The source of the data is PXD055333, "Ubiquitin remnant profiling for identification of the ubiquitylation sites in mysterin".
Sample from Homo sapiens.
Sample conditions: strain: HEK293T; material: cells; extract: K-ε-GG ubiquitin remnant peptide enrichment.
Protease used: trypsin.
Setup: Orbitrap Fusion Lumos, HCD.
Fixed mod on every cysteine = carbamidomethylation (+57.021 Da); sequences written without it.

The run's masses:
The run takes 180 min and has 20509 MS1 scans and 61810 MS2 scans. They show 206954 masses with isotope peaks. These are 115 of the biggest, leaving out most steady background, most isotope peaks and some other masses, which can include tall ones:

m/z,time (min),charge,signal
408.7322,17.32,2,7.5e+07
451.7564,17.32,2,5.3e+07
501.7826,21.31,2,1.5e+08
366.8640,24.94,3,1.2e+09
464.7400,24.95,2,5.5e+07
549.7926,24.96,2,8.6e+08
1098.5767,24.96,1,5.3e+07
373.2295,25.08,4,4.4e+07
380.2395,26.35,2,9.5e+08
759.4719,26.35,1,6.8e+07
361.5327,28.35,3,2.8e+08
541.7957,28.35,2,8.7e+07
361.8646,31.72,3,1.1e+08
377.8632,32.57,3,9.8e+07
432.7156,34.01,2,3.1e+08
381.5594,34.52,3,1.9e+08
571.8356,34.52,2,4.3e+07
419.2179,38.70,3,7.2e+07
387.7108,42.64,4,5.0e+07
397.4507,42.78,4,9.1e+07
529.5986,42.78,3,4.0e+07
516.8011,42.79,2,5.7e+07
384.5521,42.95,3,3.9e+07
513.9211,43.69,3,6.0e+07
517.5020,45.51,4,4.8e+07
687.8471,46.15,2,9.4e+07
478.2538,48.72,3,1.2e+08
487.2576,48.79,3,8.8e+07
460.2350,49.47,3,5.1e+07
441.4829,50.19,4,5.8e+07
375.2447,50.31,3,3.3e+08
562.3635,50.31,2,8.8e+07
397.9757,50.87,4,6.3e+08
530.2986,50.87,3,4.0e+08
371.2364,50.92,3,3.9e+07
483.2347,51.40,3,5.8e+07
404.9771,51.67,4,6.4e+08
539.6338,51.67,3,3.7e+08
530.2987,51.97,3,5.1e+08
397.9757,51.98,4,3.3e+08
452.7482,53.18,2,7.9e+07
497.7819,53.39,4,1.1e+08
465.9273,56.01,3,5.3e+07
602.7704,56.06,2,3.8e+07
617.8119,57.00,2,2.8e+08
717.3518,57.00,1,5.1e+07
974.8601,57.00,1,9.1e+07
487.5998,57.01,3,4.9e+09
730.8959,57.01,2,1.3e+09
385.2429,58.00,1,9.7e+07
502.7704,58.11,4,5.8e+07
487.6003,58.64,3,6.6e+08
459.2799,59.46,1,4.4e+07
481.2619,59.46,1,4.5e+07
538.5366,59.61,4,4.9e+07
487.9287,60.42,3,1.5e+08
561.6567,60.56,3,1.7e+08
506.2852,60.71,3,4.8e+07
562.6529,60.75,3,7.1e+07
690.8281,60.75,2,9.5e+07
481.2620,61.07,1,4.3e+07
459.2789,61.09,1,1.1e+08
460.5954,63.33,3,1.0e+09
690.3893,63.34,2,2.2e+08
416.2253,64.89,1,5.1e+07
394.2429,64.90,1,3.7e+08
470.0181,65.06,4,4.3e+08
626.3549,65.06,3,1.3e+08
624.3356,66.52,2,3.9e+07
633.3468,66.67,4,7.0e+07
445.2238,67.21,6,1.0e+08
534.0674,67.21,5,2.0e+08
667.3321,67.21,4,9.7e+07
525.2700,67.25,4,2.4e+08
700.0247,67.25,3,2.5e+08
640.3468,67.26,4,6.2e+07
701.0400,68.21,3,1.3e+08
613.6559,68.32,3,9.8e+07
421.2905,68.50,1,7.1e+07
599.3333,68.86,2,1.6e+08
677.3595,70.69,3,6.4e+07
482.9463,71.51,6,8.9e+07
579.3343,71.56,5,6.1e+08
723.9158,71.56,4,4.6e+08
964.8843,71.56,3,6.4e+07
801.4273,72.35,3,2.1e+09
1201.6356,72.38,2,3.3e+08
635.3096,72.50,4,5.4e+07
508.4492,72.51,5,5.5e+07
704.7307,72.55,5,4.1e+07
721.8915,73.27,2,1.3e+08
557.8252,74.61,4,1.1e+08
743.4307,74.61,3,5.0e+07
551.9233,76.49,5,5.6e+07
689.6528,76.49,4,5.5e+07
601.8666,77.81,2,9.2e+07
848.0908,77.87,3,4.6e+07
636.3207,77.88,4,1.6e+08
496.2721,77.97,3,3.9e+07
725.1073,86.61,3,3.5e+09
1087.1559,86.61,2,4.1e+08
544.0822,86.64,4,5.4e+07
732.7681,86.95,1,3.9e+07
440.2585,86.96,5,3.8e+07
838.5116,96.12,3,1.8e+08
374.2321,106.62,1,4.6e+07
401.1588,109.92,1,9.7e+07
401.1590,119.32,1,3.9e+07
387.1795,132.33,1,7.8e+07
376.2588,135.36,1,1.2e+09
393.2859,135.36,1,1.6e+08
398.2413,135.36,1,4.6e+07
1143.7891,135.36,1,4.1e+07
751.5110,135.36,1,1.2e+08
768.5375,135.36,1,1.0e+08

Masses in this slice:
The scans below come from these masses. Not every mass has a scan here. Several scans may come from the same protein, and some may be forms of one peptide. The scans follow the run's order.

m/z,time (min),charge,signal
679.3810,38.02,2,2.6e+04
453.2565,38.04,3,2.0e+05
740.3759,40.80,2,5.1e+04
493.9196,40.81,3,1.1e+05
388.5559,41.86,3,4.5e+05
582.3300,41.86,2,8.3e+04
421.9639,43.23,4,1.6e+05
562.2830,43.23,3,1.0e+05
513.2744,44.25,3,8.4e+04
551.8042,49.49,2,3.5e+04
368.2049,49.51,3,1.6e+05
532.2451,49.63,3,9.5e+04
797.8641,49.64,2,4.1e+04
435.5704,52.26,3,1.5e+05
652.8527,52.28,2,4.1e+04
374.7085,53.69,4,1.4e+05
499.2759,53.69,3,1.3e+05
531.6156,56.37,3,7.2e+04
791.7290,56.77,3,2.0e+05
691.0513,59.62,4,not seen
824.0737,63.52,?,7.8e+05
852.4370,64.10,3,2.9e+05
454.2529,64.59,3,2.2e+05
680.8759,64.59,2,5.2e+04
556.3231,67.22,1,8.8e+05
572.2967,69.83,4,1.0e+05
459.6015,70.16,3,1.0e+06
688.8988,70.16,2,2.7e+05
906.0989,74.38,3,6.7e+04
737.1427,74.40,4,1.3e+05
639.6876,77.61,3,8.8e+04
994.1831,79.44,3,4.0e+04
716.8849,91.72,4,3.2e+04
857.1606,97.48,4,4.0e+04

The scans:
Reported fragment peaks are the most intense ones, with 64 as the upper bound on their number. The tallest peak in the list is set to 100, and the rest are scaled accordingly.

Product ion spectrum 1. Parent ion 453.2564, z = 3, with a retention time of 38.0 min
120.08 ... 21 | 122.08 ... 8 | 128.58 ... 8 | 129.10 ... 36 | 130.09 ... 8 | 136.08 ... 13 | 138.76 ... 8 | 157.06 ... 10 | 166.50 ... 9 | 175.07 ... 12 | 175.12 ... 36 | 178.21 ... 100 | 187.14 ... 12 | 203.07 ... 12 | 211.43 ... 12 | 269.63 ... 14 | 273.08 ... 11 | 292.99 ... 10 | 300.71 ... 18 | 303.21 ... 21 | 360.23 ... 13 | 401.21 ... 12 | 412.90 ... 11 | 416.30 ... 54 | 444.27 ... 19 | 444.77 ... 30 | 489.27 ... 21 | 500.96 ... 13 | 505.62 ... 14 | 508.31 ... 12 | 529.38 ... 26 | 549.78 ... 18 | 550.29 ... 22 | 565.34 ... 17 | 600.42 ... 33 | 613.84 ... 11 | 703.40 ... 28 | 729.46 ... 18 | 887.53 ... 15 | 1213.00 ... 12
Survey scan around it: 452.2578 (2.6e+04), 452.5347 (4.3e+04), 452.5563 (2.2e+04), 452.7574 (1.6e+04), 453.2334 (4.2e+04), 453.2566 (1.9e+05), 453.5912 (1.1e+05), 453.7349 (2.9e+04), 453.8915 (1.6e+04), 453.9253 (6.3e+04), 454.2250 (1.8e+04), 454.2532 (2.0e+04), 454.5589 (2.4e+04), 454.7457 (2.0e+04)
Interpretation: NNK[GG]SAEAILKR 99%
Source protein: Rabankyrin-5 (ANKFY1, Q9P2R3)
Explained peaks:
416.30: y3
175.12: y1
600.42: y5
529.38: y4
303.21: y2
444.27: y8 2+
729.46: y6
300.71: y5 2+
565.34: y9 2+
887.53: y8
401.21: internal K[GG]SA

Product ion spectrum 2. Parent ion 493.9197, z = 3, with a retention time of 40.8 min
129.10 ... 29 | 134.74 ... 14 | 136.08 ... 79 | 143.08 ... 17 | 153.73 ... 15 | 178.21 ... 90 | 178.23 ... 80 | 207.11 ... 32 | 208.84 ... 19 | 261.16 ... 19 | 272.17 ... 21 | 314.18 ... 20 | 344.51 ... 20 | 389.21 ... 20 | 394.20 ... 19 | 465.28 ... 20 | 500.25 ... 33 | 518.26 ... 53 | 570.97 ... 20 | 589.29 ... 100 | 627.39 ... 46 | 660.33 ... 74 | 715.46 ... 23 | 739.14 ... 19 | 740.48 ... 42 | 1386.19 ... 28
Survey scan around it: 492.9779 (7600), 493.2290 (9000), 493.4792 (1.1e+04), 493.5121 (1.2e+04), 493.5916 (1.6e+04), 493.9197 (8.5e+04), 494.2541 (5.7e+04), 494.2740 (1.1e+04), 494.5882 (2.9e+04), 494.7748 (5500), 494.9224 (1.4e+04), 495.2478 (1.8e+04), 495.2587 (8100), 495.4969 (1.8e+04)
Interpretation: YAK[GG]LTEAAEQNK 90%
Source protein: Neurofilament medium polypeptide (NEFM, P07197)
Explained peaks:
589.29: y5
136.08: Y immonium
660.33: y6
518.26: y4
500.25: y4-H2O
207.11: a2
129.10: y1-H2O
314.18: internal AK[GG]
389.21: y3
261.16: y2
143.08: internal AA

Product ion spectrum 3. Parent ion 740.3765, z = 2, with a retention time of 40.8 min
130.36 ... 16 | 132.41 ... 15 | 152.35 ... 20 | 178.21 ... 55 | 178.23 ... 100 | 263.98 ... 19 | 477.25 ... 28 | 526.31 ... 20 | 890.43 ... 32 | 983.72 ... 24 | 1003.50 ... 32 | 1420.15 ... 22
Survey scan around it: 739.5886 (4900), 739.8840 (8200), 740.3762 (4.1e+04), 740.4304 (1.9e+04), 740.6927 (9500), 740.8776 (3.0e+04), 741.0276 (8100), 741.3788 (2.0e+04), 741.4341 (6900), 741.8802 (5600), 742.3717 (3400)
Interpretation: YAK[GG]LTEAAEQNK 60%
Source protein: Neurofilament medium polypeptide (NEFM, P07197), if the peptide is right
Explained peaks:
890.43: y8
1003.50: y9
477.25: b3

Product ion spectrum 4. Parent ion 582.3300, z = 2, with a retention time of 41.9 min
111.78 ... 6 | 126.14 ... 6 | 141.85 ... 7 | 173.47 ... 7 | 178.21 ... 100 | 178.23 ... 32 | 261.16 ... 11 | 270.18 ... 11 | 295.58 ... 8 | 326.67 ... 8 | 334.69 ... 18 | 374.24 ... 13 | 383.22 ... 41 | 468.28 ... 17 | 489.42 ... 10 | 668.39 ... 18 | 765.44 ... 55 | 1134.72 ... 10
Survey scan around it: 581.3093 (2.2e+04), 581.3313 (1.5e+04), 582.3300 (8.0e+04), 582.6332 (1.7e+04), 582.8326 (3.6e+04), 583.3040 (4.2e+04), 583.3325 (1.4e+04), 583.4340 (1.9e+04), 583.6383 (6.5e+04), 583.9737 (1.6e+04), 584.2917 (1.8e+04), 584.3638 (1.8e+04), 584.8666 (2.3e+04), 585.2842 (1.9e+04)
Interpretation: VGLEPPPGK[GG]R 90%
Source protein: Cancer-related nucleoside-triphosphatase (NTPCR, Q9BSD7)
Explained peaks:
765.44: y6
383.22: y6 2+
668.39: y5
334.69: y5 2+
270.18: b3

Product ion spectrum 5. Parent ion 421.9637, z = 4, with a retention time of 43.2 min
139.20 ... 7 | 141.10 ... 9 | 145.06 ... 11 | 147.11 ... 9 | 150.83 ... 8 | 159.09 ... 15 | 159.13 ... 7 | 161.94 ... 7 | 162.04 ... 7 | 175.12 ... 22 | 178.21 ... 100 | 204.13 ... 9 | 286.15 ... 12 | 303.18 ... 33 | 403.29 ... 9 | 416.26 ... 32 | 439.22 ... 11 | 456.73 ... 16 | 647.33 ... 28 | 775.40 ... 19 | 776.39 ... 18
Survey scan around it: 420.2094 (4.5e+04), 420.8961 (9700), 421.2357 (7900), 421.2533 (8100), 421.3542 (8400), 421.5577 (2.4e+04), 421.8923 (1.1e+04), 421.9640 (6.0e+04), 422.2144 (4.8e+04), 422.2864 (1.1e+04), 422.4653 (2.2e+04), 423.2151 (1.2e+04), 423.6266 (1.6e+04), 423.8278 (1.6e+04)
Interpretation: GSTK[GG]WVHQACLQR 99%
Source protein: E3 ubiquitin-protein ligase MARCHF5 (MARCHF5, Q9NX47)
Explained peaks:
303.18: y2
416.26: y3
647.33: y5
175.12: y1
775.40: y6
456.73: y7 2+
159.09: W immonium
286.15: y2-NH3
145.06: b2

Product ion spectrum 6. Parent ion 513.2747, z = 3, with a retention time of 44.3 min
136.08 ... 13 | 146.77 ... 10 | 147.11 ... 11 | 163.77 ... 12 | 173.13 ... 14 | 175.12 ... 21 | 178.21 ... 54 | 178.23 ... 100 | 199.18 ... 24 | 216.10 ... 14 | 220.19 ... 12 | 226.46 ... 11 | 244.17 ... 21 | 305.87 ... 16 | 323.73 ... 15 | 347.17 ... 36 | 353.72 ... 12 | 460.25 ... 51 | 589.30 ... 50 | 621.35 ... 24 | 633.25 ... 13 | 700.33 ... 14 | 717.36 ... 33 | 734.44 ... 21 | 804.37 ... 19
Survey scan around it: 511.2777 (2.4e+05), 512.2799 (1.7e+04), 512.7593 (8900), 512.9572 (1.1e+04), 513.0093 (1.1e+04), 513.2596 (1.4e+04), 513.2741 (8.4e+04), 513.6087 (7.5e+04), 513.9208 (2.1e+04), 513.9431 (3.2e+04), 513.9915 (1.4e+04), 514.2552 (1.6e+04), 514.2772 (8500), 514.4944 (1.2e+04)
Interpretation: K[GG]HLQISQEIGDR 99%
Source protein: G-protein-signaling modulator 1 (GPSM1, Q86YR5)
Explained peaks:
460.25: y4
589.30: y5
347.17: y3
717.36: y6
621.35: b4
175.12: y1
734.44: b5
216.10: internal SQ
700.33: y6-NH3

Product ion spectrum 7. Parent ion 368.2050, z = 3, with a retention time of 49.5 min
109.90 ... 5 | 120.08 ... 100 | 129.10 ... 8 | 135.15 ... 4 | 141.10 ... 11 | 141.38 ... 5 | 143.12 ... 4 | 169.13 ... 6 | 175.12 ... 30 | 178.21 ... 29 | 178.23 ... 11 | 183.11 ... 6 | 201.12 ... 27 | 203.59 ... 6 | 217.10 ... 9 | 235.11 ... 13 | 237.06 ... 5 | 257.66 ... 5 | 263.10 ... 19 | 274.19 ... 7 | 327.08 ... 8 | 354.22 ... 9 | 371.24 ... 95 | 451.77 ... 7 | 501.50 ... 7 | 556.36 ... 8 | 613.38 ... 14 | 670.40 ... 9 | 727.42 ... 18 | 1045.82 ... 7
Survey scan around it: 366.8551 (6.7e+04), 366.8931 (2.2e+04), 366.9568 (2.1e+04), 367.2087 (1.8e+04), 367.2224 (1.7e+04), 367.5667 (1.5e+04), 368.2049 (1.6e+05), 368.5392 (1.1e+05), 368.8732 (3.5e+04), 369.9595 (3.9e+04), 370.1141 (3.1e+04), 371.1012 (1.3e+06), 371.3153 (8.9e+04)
Interpretation: FDLNK[GG]PVR 99%
Source protein: Rabankyrin-5 (ANKFY1, Q9P2R3)
Explained peaks:
120.08: F immonium
371.24: y3
175.12: y1
263.10: b2
727.42: y5
613.38: y4
235.11: a2
354.22: y3-NH3
274.19: y2

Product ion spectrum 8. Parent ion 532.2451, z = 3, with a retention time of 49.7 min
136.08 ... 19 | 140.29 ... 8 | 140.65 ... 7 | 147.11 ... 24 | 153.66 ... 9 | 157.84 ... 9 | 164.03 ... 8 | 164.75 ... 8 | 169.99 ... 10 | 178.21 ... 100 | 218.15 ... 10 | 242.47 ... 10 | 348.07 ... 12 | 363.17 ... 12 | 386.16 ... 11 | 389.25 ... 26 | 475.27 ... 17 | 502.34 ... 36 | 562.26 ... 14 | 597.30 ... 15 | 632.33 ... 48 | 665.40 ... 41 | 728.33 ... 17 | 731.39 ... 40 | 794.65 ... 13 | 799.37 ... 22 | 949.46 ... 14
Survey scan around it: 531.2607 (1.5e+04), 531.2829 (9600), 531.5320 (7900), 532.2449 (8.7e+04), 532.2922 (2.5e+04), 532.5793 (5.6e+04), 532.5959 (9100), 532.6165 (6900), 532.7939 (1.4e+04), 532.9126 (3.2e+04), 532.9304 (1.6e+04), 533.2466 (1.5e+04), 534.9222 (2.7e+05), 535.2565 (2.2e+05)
Interpretation: NCEK[GG]SMVEQLDK 90%
Source protein: BRCA2 and CDKN1A-interacting protein (BCCIP, Q9P287)
Explained peaks:
632.33: y5
731.39: y6
147.11: y1
949.46: y8

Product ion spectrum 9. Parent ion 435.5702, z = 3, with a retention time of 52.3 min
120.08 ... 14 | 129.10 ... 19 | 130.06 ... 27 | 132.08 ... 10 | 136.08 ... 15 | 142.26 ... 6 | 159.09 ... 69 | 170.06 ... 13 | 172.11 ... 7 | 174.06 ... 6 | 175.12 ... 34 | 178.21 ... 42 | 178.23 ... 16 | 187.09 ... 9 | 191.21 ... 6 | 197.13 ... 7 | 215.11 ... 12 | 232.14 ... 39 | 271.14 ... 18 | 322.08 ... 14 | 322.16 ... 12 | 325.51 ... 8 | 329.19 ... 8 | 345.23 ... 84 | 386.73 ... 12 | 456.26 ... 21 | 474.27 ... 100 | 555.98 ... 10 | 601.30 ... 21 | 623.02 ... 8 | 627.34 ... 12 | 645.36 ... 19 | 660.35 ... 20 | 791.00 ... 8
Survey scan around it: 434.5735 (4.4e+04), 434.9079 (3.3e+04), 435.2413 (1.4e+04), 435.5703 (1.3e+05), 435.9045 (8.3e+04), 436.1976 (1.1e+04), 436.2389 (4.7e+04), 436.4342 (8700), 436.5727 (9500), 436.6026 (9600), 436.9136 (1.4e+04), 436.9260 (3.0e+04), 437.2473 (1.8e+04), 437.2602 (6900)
Interpretation: LK[GG]TTSWELGR 99%
Source protein: Alanyl-tRNA editing protein Aarsd1 (AARSD1, Q9BTE6)
Explained peaks:
474.27: y4
345.23: y3
159.09: W immonium
232.14: y2
175.12: y1
456.26: y4-H2O
660.35: y5
645.36: b5
627.34: b5-H2O
322.16: y5-NH3 2+
215.11: y2-NH3

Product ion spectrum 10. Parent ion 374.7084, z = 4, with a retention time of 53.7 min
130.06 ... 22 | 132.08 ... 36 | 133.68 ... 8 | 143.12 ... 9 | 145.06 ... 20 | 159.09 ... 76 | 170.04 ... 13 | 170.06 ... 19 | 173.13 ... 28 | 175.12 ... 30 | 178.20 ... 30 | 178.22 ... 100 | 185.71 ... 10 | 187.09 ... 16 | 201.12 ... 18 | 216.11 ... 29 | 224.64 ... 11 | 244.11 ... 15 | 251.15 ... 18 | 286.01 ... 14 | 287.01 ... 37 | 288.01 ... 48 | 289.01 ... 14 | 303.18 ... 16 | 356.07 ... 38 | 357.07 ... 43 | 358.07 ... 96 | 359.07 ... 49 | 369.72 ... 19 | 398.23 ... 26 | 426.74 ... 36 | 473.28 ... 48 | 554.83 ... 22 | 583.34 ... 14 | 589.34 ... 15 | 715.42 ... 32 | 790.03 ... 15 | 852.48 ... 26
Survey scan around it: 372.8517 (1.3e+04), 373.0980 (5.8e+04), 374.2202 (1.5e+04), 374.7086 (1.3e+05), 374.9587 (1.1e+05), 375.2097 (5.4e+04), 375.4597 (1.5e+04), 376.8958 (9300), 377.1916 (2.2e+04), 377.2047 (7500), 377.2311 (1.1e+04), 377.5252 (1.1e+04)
Interpretation: SGWSLLHK[GG]GIQR 99%
Source protein: Rabankyrin-5 (ANKFY1, Q9P2R3)
Explained peaks:
159.09: W immonium
473.28: y4
426.74: y6 2+
715.42: y5
175.12: y1
852.48: y6
145.06: b2
303.18: y2
583.34: y9 2+

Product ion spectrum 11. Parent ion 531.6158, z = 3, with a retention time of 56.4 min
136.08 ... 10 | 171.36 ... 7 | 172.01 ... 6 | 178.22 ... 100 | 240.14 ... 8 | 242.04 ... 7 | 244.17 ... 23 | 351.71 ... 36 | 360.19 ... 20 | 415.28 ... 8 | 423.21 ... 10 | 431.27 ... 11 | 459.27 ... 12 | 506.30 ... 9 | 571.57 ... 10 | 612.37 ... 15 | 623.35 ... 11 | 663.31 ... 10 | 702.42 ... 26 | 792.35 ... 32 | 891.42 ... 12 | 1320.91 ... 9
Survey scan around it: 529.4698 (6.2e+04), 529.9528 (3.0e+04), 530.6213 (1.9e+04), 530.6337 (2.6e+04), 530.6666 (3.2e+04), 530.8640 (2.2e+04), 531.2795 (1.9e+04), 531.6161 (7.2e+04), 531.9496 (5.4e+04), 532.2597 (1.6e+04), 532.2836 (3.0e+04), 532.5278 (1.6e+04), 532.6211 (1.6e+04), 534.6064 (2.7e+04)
Interpretation: K[GG]YQEEVPVYVPK 90%
Source protein: Centromere/kinetochore protein zw10 homolog (ZW10, O43264)
Explained peaks:
351.71: y6 2+
792.35: b5
702.42: y6
244.17: y2
360.19: internal PVY
891.42: b6
136.08: Y immonium
663.31: b4
506.30: y4

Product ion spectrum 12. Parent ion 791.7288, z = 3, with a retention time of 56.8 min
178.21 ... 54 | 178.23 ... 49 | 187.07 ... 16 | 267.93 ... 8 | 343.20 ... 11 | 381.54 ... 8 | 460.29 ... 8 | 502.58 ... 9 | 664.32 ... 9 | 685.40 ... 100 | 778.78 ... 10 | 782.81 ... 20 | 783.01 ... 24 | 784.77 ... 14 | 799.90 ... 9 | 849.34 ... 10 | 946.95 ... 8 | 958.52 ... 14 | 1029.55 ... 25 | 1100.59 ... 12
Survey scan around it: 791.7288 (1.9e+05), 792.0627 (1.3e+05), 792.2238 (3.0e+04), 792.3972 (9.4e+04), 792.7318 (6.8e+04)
Interpretation: QLGEVTEQTEGTAACIPQK[GG]AK 85%
Source protein: Next to BRCA1 gene 1 protein (NBR1, Q14596)
Explained peaks:
685.40: y5
1029.55: y8
187.07: internal GE
958.52: y7
1100.59: y9
343.20: y5 2+
799.90: y14-H2O 2+
460.29: y3

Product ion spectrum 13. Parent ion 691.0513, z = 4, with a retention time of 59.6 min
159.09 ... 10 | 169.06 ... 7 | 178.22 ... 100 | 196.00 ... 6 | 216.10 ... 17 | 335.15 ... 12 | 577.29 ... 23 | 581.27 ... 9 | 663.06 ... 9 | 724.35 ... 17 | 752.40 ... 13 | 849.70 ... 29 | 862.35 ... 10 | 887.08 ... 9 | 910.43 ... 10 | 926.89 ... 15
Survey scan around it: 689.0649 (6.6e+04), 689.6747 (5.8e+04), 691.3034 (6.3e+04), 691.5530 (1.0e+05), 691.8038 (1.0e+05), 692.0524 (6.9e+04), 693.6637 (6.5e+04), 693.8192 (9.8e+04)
Interpretation: SQLESHSDQNMHQAEEWFK[GG]CR 90%
Source protein: Neurofilament medium polypeptide (NEFM, P07197)
Explained peaks:
577.29: y3
724.35: y4
216.10: b2
335.15: y2
910.43: y5
159.09: W immonium

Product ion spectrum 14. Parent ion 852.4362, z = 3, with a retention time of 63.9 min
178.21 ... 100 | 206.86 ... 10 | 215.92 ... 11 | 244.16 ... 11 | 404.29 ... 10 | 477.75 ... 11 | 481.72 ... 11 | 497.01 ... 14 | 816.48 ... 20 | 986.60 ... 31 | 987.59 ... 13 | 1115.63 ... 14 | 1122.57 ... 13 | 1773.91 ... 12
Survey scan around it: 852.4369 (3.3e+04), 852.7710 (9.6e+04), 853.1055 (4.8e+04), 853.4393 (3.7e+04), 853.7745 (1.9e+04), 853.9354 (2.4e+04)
Interpretation: [Acetyl]-AAQK[GG]DQQKDAEAEGLSGTTLLPK 30%; else [Acetyl]-AAQKDQQK[GG]DAEAEGLSGTTLLPK 30%
The site of the modification is ambiguous.
Source protein: Prenylated Rab acceptor protein 1 (RABAC1, Q9UI14), if the peptide is right
Explained peaks (best match):
986.60: y10
816.48: y8
1115.63: y11
244.16: y2

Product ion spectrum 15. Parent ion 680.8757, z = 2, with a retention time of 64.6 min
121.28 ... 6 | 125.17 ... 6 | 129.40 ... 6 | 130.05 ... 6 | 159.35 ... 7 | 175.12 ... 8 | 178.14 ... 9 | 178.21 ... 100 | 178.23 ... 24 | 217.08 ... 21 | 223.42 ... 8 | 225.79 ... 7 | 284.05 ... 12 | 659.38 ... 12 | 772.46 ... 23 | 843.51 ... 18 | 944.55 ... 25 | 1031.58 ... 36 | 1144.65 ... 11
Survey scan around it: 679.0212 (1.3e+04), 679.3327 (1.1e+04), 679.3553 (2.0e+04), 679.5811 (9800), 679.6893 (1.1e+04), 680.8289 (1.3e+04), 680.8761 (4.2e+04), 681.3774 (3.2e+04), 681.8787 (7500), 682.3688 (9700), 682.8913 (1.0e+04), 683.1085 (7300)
Interpretation: TDISTALK[GG]EIR 99%
Source protein: Neurofilament medium polypeptide (NEFM, P07197)
Explained peaks:
1031.58: y8
944.55: y7
772.46: y5
217.08: b2
843.51: y6
659.38: y4
1144.65: y9
175.12: y1

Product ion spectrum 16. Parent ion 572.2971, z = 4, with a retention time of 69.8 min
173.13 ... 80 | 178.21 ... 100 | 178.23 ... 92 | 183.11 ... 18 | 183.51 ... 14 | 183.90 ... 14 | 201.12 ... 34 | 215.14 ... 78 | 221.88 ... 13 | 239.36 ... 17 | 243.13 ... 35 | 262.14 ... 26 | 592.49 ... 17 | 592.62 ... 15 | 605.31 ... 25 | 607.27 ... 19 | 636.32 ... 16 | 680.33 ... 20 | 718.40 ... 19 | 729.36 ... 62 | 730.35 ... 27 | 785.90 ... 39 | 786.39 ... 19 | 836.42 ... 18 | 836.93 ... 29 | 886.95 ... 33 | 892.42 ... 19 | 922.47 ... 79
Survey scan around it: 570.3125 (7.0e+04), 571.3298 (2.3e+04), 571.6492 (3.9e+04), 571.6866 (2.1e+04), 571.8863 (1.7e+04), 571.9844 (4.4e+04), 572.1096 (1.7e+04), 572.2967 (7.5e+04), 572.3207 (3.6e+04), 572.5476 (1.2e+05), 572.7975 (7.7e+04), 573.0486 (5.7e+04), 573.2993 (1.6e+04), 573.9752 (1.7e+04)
Interpretation: LESIATTLVSHK[GG]ADVDMVDK 99%
Source protein: Rabankyrin-5 (ANKFY1, Q9P2R3)
Explained peaks:
173.13: internal SI-CO
922.47: y16 2+
215.14: a2
729.36: y12 2+
785.90: y13 2+
243.13: b2
201.12: internal SI
886.95: y15 2+
262.14: y2
607.27: y5
892.42: y8
836.42: y14 2+
183.11: internal SI-H2O
636.32: y10 2+

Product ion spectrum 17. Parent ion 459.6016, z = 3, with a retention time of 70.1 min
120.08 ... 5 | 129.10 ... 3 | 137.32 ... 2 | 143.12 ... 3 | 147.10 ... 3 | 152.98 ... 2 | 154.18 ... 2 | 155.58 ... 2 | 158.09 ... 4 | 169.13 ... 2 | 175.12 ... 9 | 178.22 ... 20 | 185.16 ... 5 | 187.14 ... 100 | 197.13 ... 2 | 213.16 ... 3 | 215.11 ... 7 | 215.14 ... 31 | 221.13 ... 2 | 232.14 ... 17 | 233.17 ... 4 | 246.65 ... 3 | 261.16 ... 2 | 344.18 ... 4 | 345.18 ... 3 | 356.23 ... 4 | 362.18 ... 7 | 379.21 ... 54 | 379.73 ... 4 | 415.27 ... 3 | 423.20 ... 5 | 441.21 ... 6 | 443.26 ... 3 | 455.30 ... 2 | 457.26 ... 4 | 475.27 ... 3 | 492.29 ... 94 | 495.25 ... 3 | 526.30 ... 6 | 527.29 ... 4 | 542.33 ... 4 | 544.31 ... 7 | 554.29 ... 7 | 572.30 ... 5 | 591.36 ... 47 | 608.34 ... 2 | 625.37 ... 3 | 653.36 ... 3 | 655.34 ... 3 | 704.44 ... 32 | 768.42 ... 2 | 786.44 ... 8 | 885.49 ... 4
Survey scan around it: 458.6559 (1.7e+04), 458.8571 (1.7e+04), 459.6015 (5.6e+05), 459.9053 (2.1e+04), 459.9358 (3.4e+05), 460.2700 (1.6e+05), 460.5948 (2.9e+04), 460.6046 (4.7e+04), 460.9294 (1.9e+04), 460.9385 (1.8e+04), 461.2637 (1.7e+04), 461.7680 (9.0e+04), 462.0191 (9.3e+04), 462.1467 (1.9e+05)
Interpretation: TLESK[GG]LVLFGR 99%
Source protein: Prenylated Rab acceptor protein 1 (RABAC1, Q9UI14)
Explained peaks:
187.14: a2
492.29: y4
379.21: y3
591.36: y5
704.44: y6
215.14: b2
232.14: y2
175.12: y1
786.44: b6
215.11: y2-NH3
362.18: y3-NH3
120.08: F immonium
185.16: internal LV-CO
572.30: internal LESK[GG]
356.23: internal K[GG]L
158.09: y1-NH3
233.17: internal LF-CO
885.49: b7
344.18: b3
542.33: internal SK[GG]LV
246.65: y4 2+
213.16: internal LV
443.26: internal SK[GG]L
655.34: b5-H2O
768.42: b6-H2O
455.30: internal K[GG]LV
261.16: internal LF
197.13: b2-H2O

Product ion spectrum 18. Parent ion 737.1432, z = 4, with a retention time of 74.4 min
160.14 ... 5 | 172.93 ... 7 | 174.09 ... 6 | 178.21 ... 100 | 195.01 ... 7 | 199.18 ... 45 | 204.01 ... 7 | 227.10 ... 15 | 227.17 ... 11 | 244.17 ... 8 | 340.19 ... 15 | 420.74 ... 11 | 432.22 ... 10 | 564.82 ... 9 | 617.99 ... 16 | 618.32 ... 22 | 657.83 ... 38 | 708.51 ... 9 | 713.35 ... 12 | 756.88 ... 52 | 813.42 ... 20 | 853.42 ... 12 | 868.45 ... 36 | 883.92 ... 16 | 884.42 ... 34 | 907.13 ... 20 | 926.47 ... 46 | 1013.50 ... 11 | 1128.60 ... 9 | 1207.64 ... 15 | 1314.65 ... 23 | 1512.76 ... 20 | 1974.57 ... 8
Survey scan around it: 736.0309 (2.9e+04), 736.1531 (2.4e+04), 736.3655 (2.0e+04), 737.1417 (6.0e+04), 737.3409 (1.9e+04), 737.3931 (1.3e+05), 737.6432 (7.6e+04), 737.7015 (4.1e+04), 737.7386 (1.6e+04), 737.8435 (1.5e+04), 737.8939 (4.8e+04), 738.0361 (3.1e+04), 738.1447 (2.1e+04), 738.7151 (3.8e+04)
Interpretation: IIPDSK[GG]INVPELPTPDEDNKLEVQK 60%
Source protein: Centromere/kinetochore protein zw10 homolog (ZW10, O43264), if the peptide is right
Explained peaks:
756.88: y13 2+
926.47: y16 2+
199.18: a2
657.83: y11 2+
1314.65: y11
618.32: y16 3+ isotope
813.42: y14 2+
907.13: y23 3+
1512.76: y13
617.99: y16 3+
227.10: internal PE
340.19: internal PEL
227.17: b2

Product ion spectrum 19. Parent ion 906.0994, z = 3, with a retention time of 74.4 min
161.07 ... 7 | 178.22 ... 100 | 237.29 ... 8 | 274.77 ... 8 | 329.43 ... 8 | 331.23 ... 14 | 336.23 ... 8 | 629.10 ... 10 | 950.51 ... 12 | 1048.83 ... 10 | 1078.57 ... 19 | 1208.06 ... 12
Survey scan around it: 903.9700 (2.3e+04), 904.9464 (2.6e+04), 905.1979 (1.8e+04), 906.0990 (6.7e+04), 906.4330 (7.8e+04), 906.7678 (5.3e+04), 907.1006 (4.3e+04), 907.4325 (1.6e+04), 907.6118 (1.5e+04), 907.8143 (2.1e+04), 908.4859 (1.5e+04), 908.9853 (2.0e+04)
Interpretation: GMISSSK[GG]TDDLTCQQEETFLLAK 60%
Source protein: Next to BRCA1 gene 1 protein (NBR1, Q14596), if the peptide is right
Explained peaks:
1078.57: y9
331.23: y3
950.51: y8
1208.06: y20 2+
161.07: a2

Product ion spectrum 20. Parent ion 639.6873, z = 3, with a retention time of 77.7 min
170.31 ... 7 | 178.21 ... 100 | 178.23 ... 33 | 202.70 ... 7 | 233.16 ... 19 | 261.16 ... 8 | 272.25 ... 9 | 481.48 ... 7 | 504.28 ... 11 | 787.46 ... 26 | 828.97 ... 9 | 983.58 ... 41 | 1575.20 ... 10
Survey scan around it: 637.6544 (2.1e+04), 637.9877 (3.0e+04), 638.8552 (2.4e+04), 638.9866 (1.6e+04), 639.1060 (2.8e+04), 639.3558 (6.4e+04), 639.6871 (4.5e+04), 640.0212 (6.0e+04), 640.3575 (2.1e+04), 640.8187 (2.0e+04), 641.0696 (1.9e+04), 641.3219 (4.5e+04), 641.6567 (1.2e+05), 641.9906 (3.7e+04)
Interpretation: FLNDTTK[GG]PVGLLLSER 90%
Source protein: BRCA2 and CDKN1A-interacting protein (BCCIP, Q9P287)
Explained peaks:
983.58: y9
787.46: y7
233.16: a2
504.28: y4
261.16: b2

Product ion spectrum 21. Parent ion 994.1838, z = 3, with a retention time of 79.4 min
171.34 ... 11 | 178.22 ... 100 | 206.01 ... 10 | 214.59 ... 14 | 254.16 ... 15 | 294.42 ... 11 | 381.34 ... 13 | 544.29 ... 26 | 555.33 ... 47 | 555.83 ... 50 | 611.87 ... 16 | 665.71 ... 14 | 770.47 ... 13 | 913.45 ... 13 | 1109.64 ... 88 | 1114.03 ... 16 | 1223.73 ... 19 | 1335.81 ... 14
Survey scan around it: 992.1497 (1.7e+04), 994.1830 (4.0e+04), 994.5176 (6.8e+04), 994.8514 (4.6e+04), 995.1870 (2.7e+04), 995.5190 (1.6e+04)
Interpretation: DQQK[GG]DAEAEGLSGTTLLPK[GG]LIPSGAGR 30%
Source protein: Prenylated Rab acceptor protein 1 (RABAC1, Q9UI14), if the peptide is right
Explained peaks:
1109.64: y10
555.83: y10 2+ isotope
555.33: y10 2+
544.29: y6
611.87: y11 2+
1335.81: y12

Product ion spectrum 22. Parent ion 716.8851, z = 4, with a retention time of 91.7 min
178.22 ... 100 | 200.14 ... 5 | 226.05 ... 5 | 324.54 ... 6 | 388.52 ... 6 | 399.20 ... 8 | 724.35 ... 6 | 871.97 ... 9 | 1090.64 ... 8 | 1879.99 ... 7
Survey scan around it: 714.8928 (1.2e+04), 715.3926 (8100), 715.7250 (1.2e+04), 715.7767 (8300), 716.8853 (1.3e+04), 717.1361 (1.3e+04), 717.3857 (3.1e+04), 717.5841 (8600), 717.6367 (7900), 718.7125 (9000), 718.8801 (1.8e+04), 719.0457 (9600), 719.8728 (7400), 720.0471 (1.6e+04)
Interpretation: LGVNNNQGVNIFNYQVATK[GG]QLLFR 60%
Source protein: Rabankyrin-5 (ANKFY1, Q9P2R3), if the peptide is right
Explained peaks:
1090.64: y8

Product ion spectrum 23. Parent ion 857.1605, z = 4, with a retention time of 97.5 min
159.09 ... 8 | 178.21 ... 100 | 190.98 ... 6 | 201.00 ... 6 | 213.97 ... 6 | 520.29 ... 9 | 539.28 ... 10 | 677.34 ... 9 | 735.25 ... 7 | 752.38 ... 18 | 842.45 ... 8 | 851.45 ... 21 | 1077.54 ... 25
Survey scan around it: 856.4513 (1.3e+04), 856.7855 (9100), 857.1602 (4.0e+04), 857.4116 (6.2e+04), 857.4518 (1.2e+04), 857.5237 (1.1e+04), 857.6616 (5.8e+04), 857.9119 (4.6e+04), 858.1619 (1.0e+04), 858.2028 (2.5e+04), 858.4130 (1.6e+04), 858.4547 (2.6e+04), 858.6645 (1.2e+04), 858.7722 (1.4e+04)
Interpretation: SDSWSLANLSSTK[GG]ELDLSDANPEVTMTMLR 60%
Source protein: Rabankyrin-5 (ANKFY1, Q9P2R3), if the peptide is right
Explained peaks:
1077.54: y9
851.45: y7
752.38: y6
539.28: y9 2+
520.29: y4
159.09: W immonium

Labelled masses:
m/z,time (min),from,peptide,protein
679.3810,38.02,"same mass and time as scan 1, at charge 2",NNK[GG]SAEAILKR,ANKFY1
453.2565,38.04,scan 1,NNK[GG]SAEAILKR,ANKFY1
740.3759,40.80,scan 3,YAK[GG]LTEAAEQNK (uncertain),"NEFM, if the peptide is right"
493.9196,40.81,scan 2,YAK[GG]LTEAAEQNK,NEFM
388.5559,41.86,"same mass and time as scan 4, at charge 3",VGLEPPPGK[GG]R,NTPCR
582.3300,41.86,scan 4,VGLEPPPGK[GG]R,NTPCR
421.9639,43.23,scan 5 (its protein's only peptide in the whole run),GSTK[GG]WVHQACLQR,MARCHF5 (rests on one peptide)
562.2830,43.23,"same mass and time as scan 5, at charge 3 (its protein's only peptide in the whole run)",GSTK[GG]WVHQACLQR,MARCHF5 (rests on one peptide)
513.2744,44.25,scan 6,K[GG]HLQISQEIGDR,GPSM1
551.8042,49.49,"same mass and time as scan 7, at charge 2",FDLNK[GG]PVR,ANKFY1
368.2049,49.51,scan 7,FDLNK[GG]PVR,ANKFY1
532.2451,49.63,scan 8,NCEK[GG]SMVEQLDK,BCCIP
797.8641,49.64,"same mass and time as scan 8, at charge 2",NCEK[GG]SMVEQLDK,BCCIP
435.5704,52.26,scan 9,LK[GG]TTSWELGR,AARSD1
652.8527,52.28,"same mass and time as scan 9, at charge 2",LK[GG]TTSWELGR,AARSD1
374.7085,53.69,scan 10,SGWSLLHK[GG]GIQR,ANKFY1
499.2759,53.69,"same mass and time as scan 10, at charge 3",SGWSLLHK[GG]GIQR,ANKFY1
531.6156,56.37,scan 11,K[GG]YQEEVPVYVPK,ZW10
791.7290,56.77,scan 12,QLGEVTEQTEGTAACIPQK[GG]AK,NBR1
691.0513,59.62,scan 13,SQLESHSDQNMHQAEEWFK[GG]CR,NEFM
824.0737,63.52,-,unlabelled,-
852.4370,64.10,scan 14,[Acetyl]-AAQK[GG]DQQKDAEAEGLSGTTLLPK (only a guess),"RABAC1, if the peptide is right"
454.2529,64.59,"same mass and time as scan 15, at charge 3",TDISTALK[GG]EIR,NEFM
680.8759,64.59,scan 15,TDISTALK[GG]EIR,NEFM
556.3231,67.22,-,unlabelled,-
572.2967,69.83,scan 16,LESIATTLVSHK[GG]ADVDMVDK,ANKFY1
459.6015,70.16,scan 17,TLESK[GG]LVLFGR,RABAC1
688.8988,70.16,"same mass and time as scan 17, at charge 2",TLESK[GG]LVLFGR,RABAC1
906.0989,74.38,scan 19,GMISSSK[GG]TDDLTCQQEETFLLAK (uncertain),"NBR1, if the peptide is right"
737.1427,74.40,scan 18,IIPDSK[GG]INVPELPTPDEDNKLEVQK (uncertain),"ZW10, if the peptide is right"
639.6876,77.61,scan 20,FLNDTTK[GG]PVGLLLSER,BCCIP
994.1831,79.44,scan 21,DQQK[GG]DAEAEGLSGTTLLPK[GG]LIPSGAGR (only a guess),"RABAC1, if the peptide is right"
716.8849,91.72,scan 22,LGVNNNQGVNIFNYQVATK[GG]QLLFR (uncertain),"ANKFY1, if the peptide is right"
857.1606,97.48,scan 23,SDSWSLANLSSTK[GG]ELDLSDANPEVTMTMLR (uncertain),"ANKFY1, if the peptide is right"

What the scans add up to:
- Scans 1, 7, 10 and 16: 4 peptides of Rabankyrin-5 (ANKFY1, Q9P2R3). These scans cover residues 268-299, 849-859 and 1147-1154 of its 1169 residues. Scans 22 and 23 may belong here too.
- Scans 2, 13 and 15: 3 peptides of Neurofilament medium polypeptide (NEFM, P07197). These scans cover residues 264-307 of its 916 residues. Scan 3 may belong here too.
- Scans 8 and 20: 2 peptides of BRCA2 and CDKN1A-interacting protein (BCCIP, Q9P287). These scans cover residues 156-183 of its 314 residues.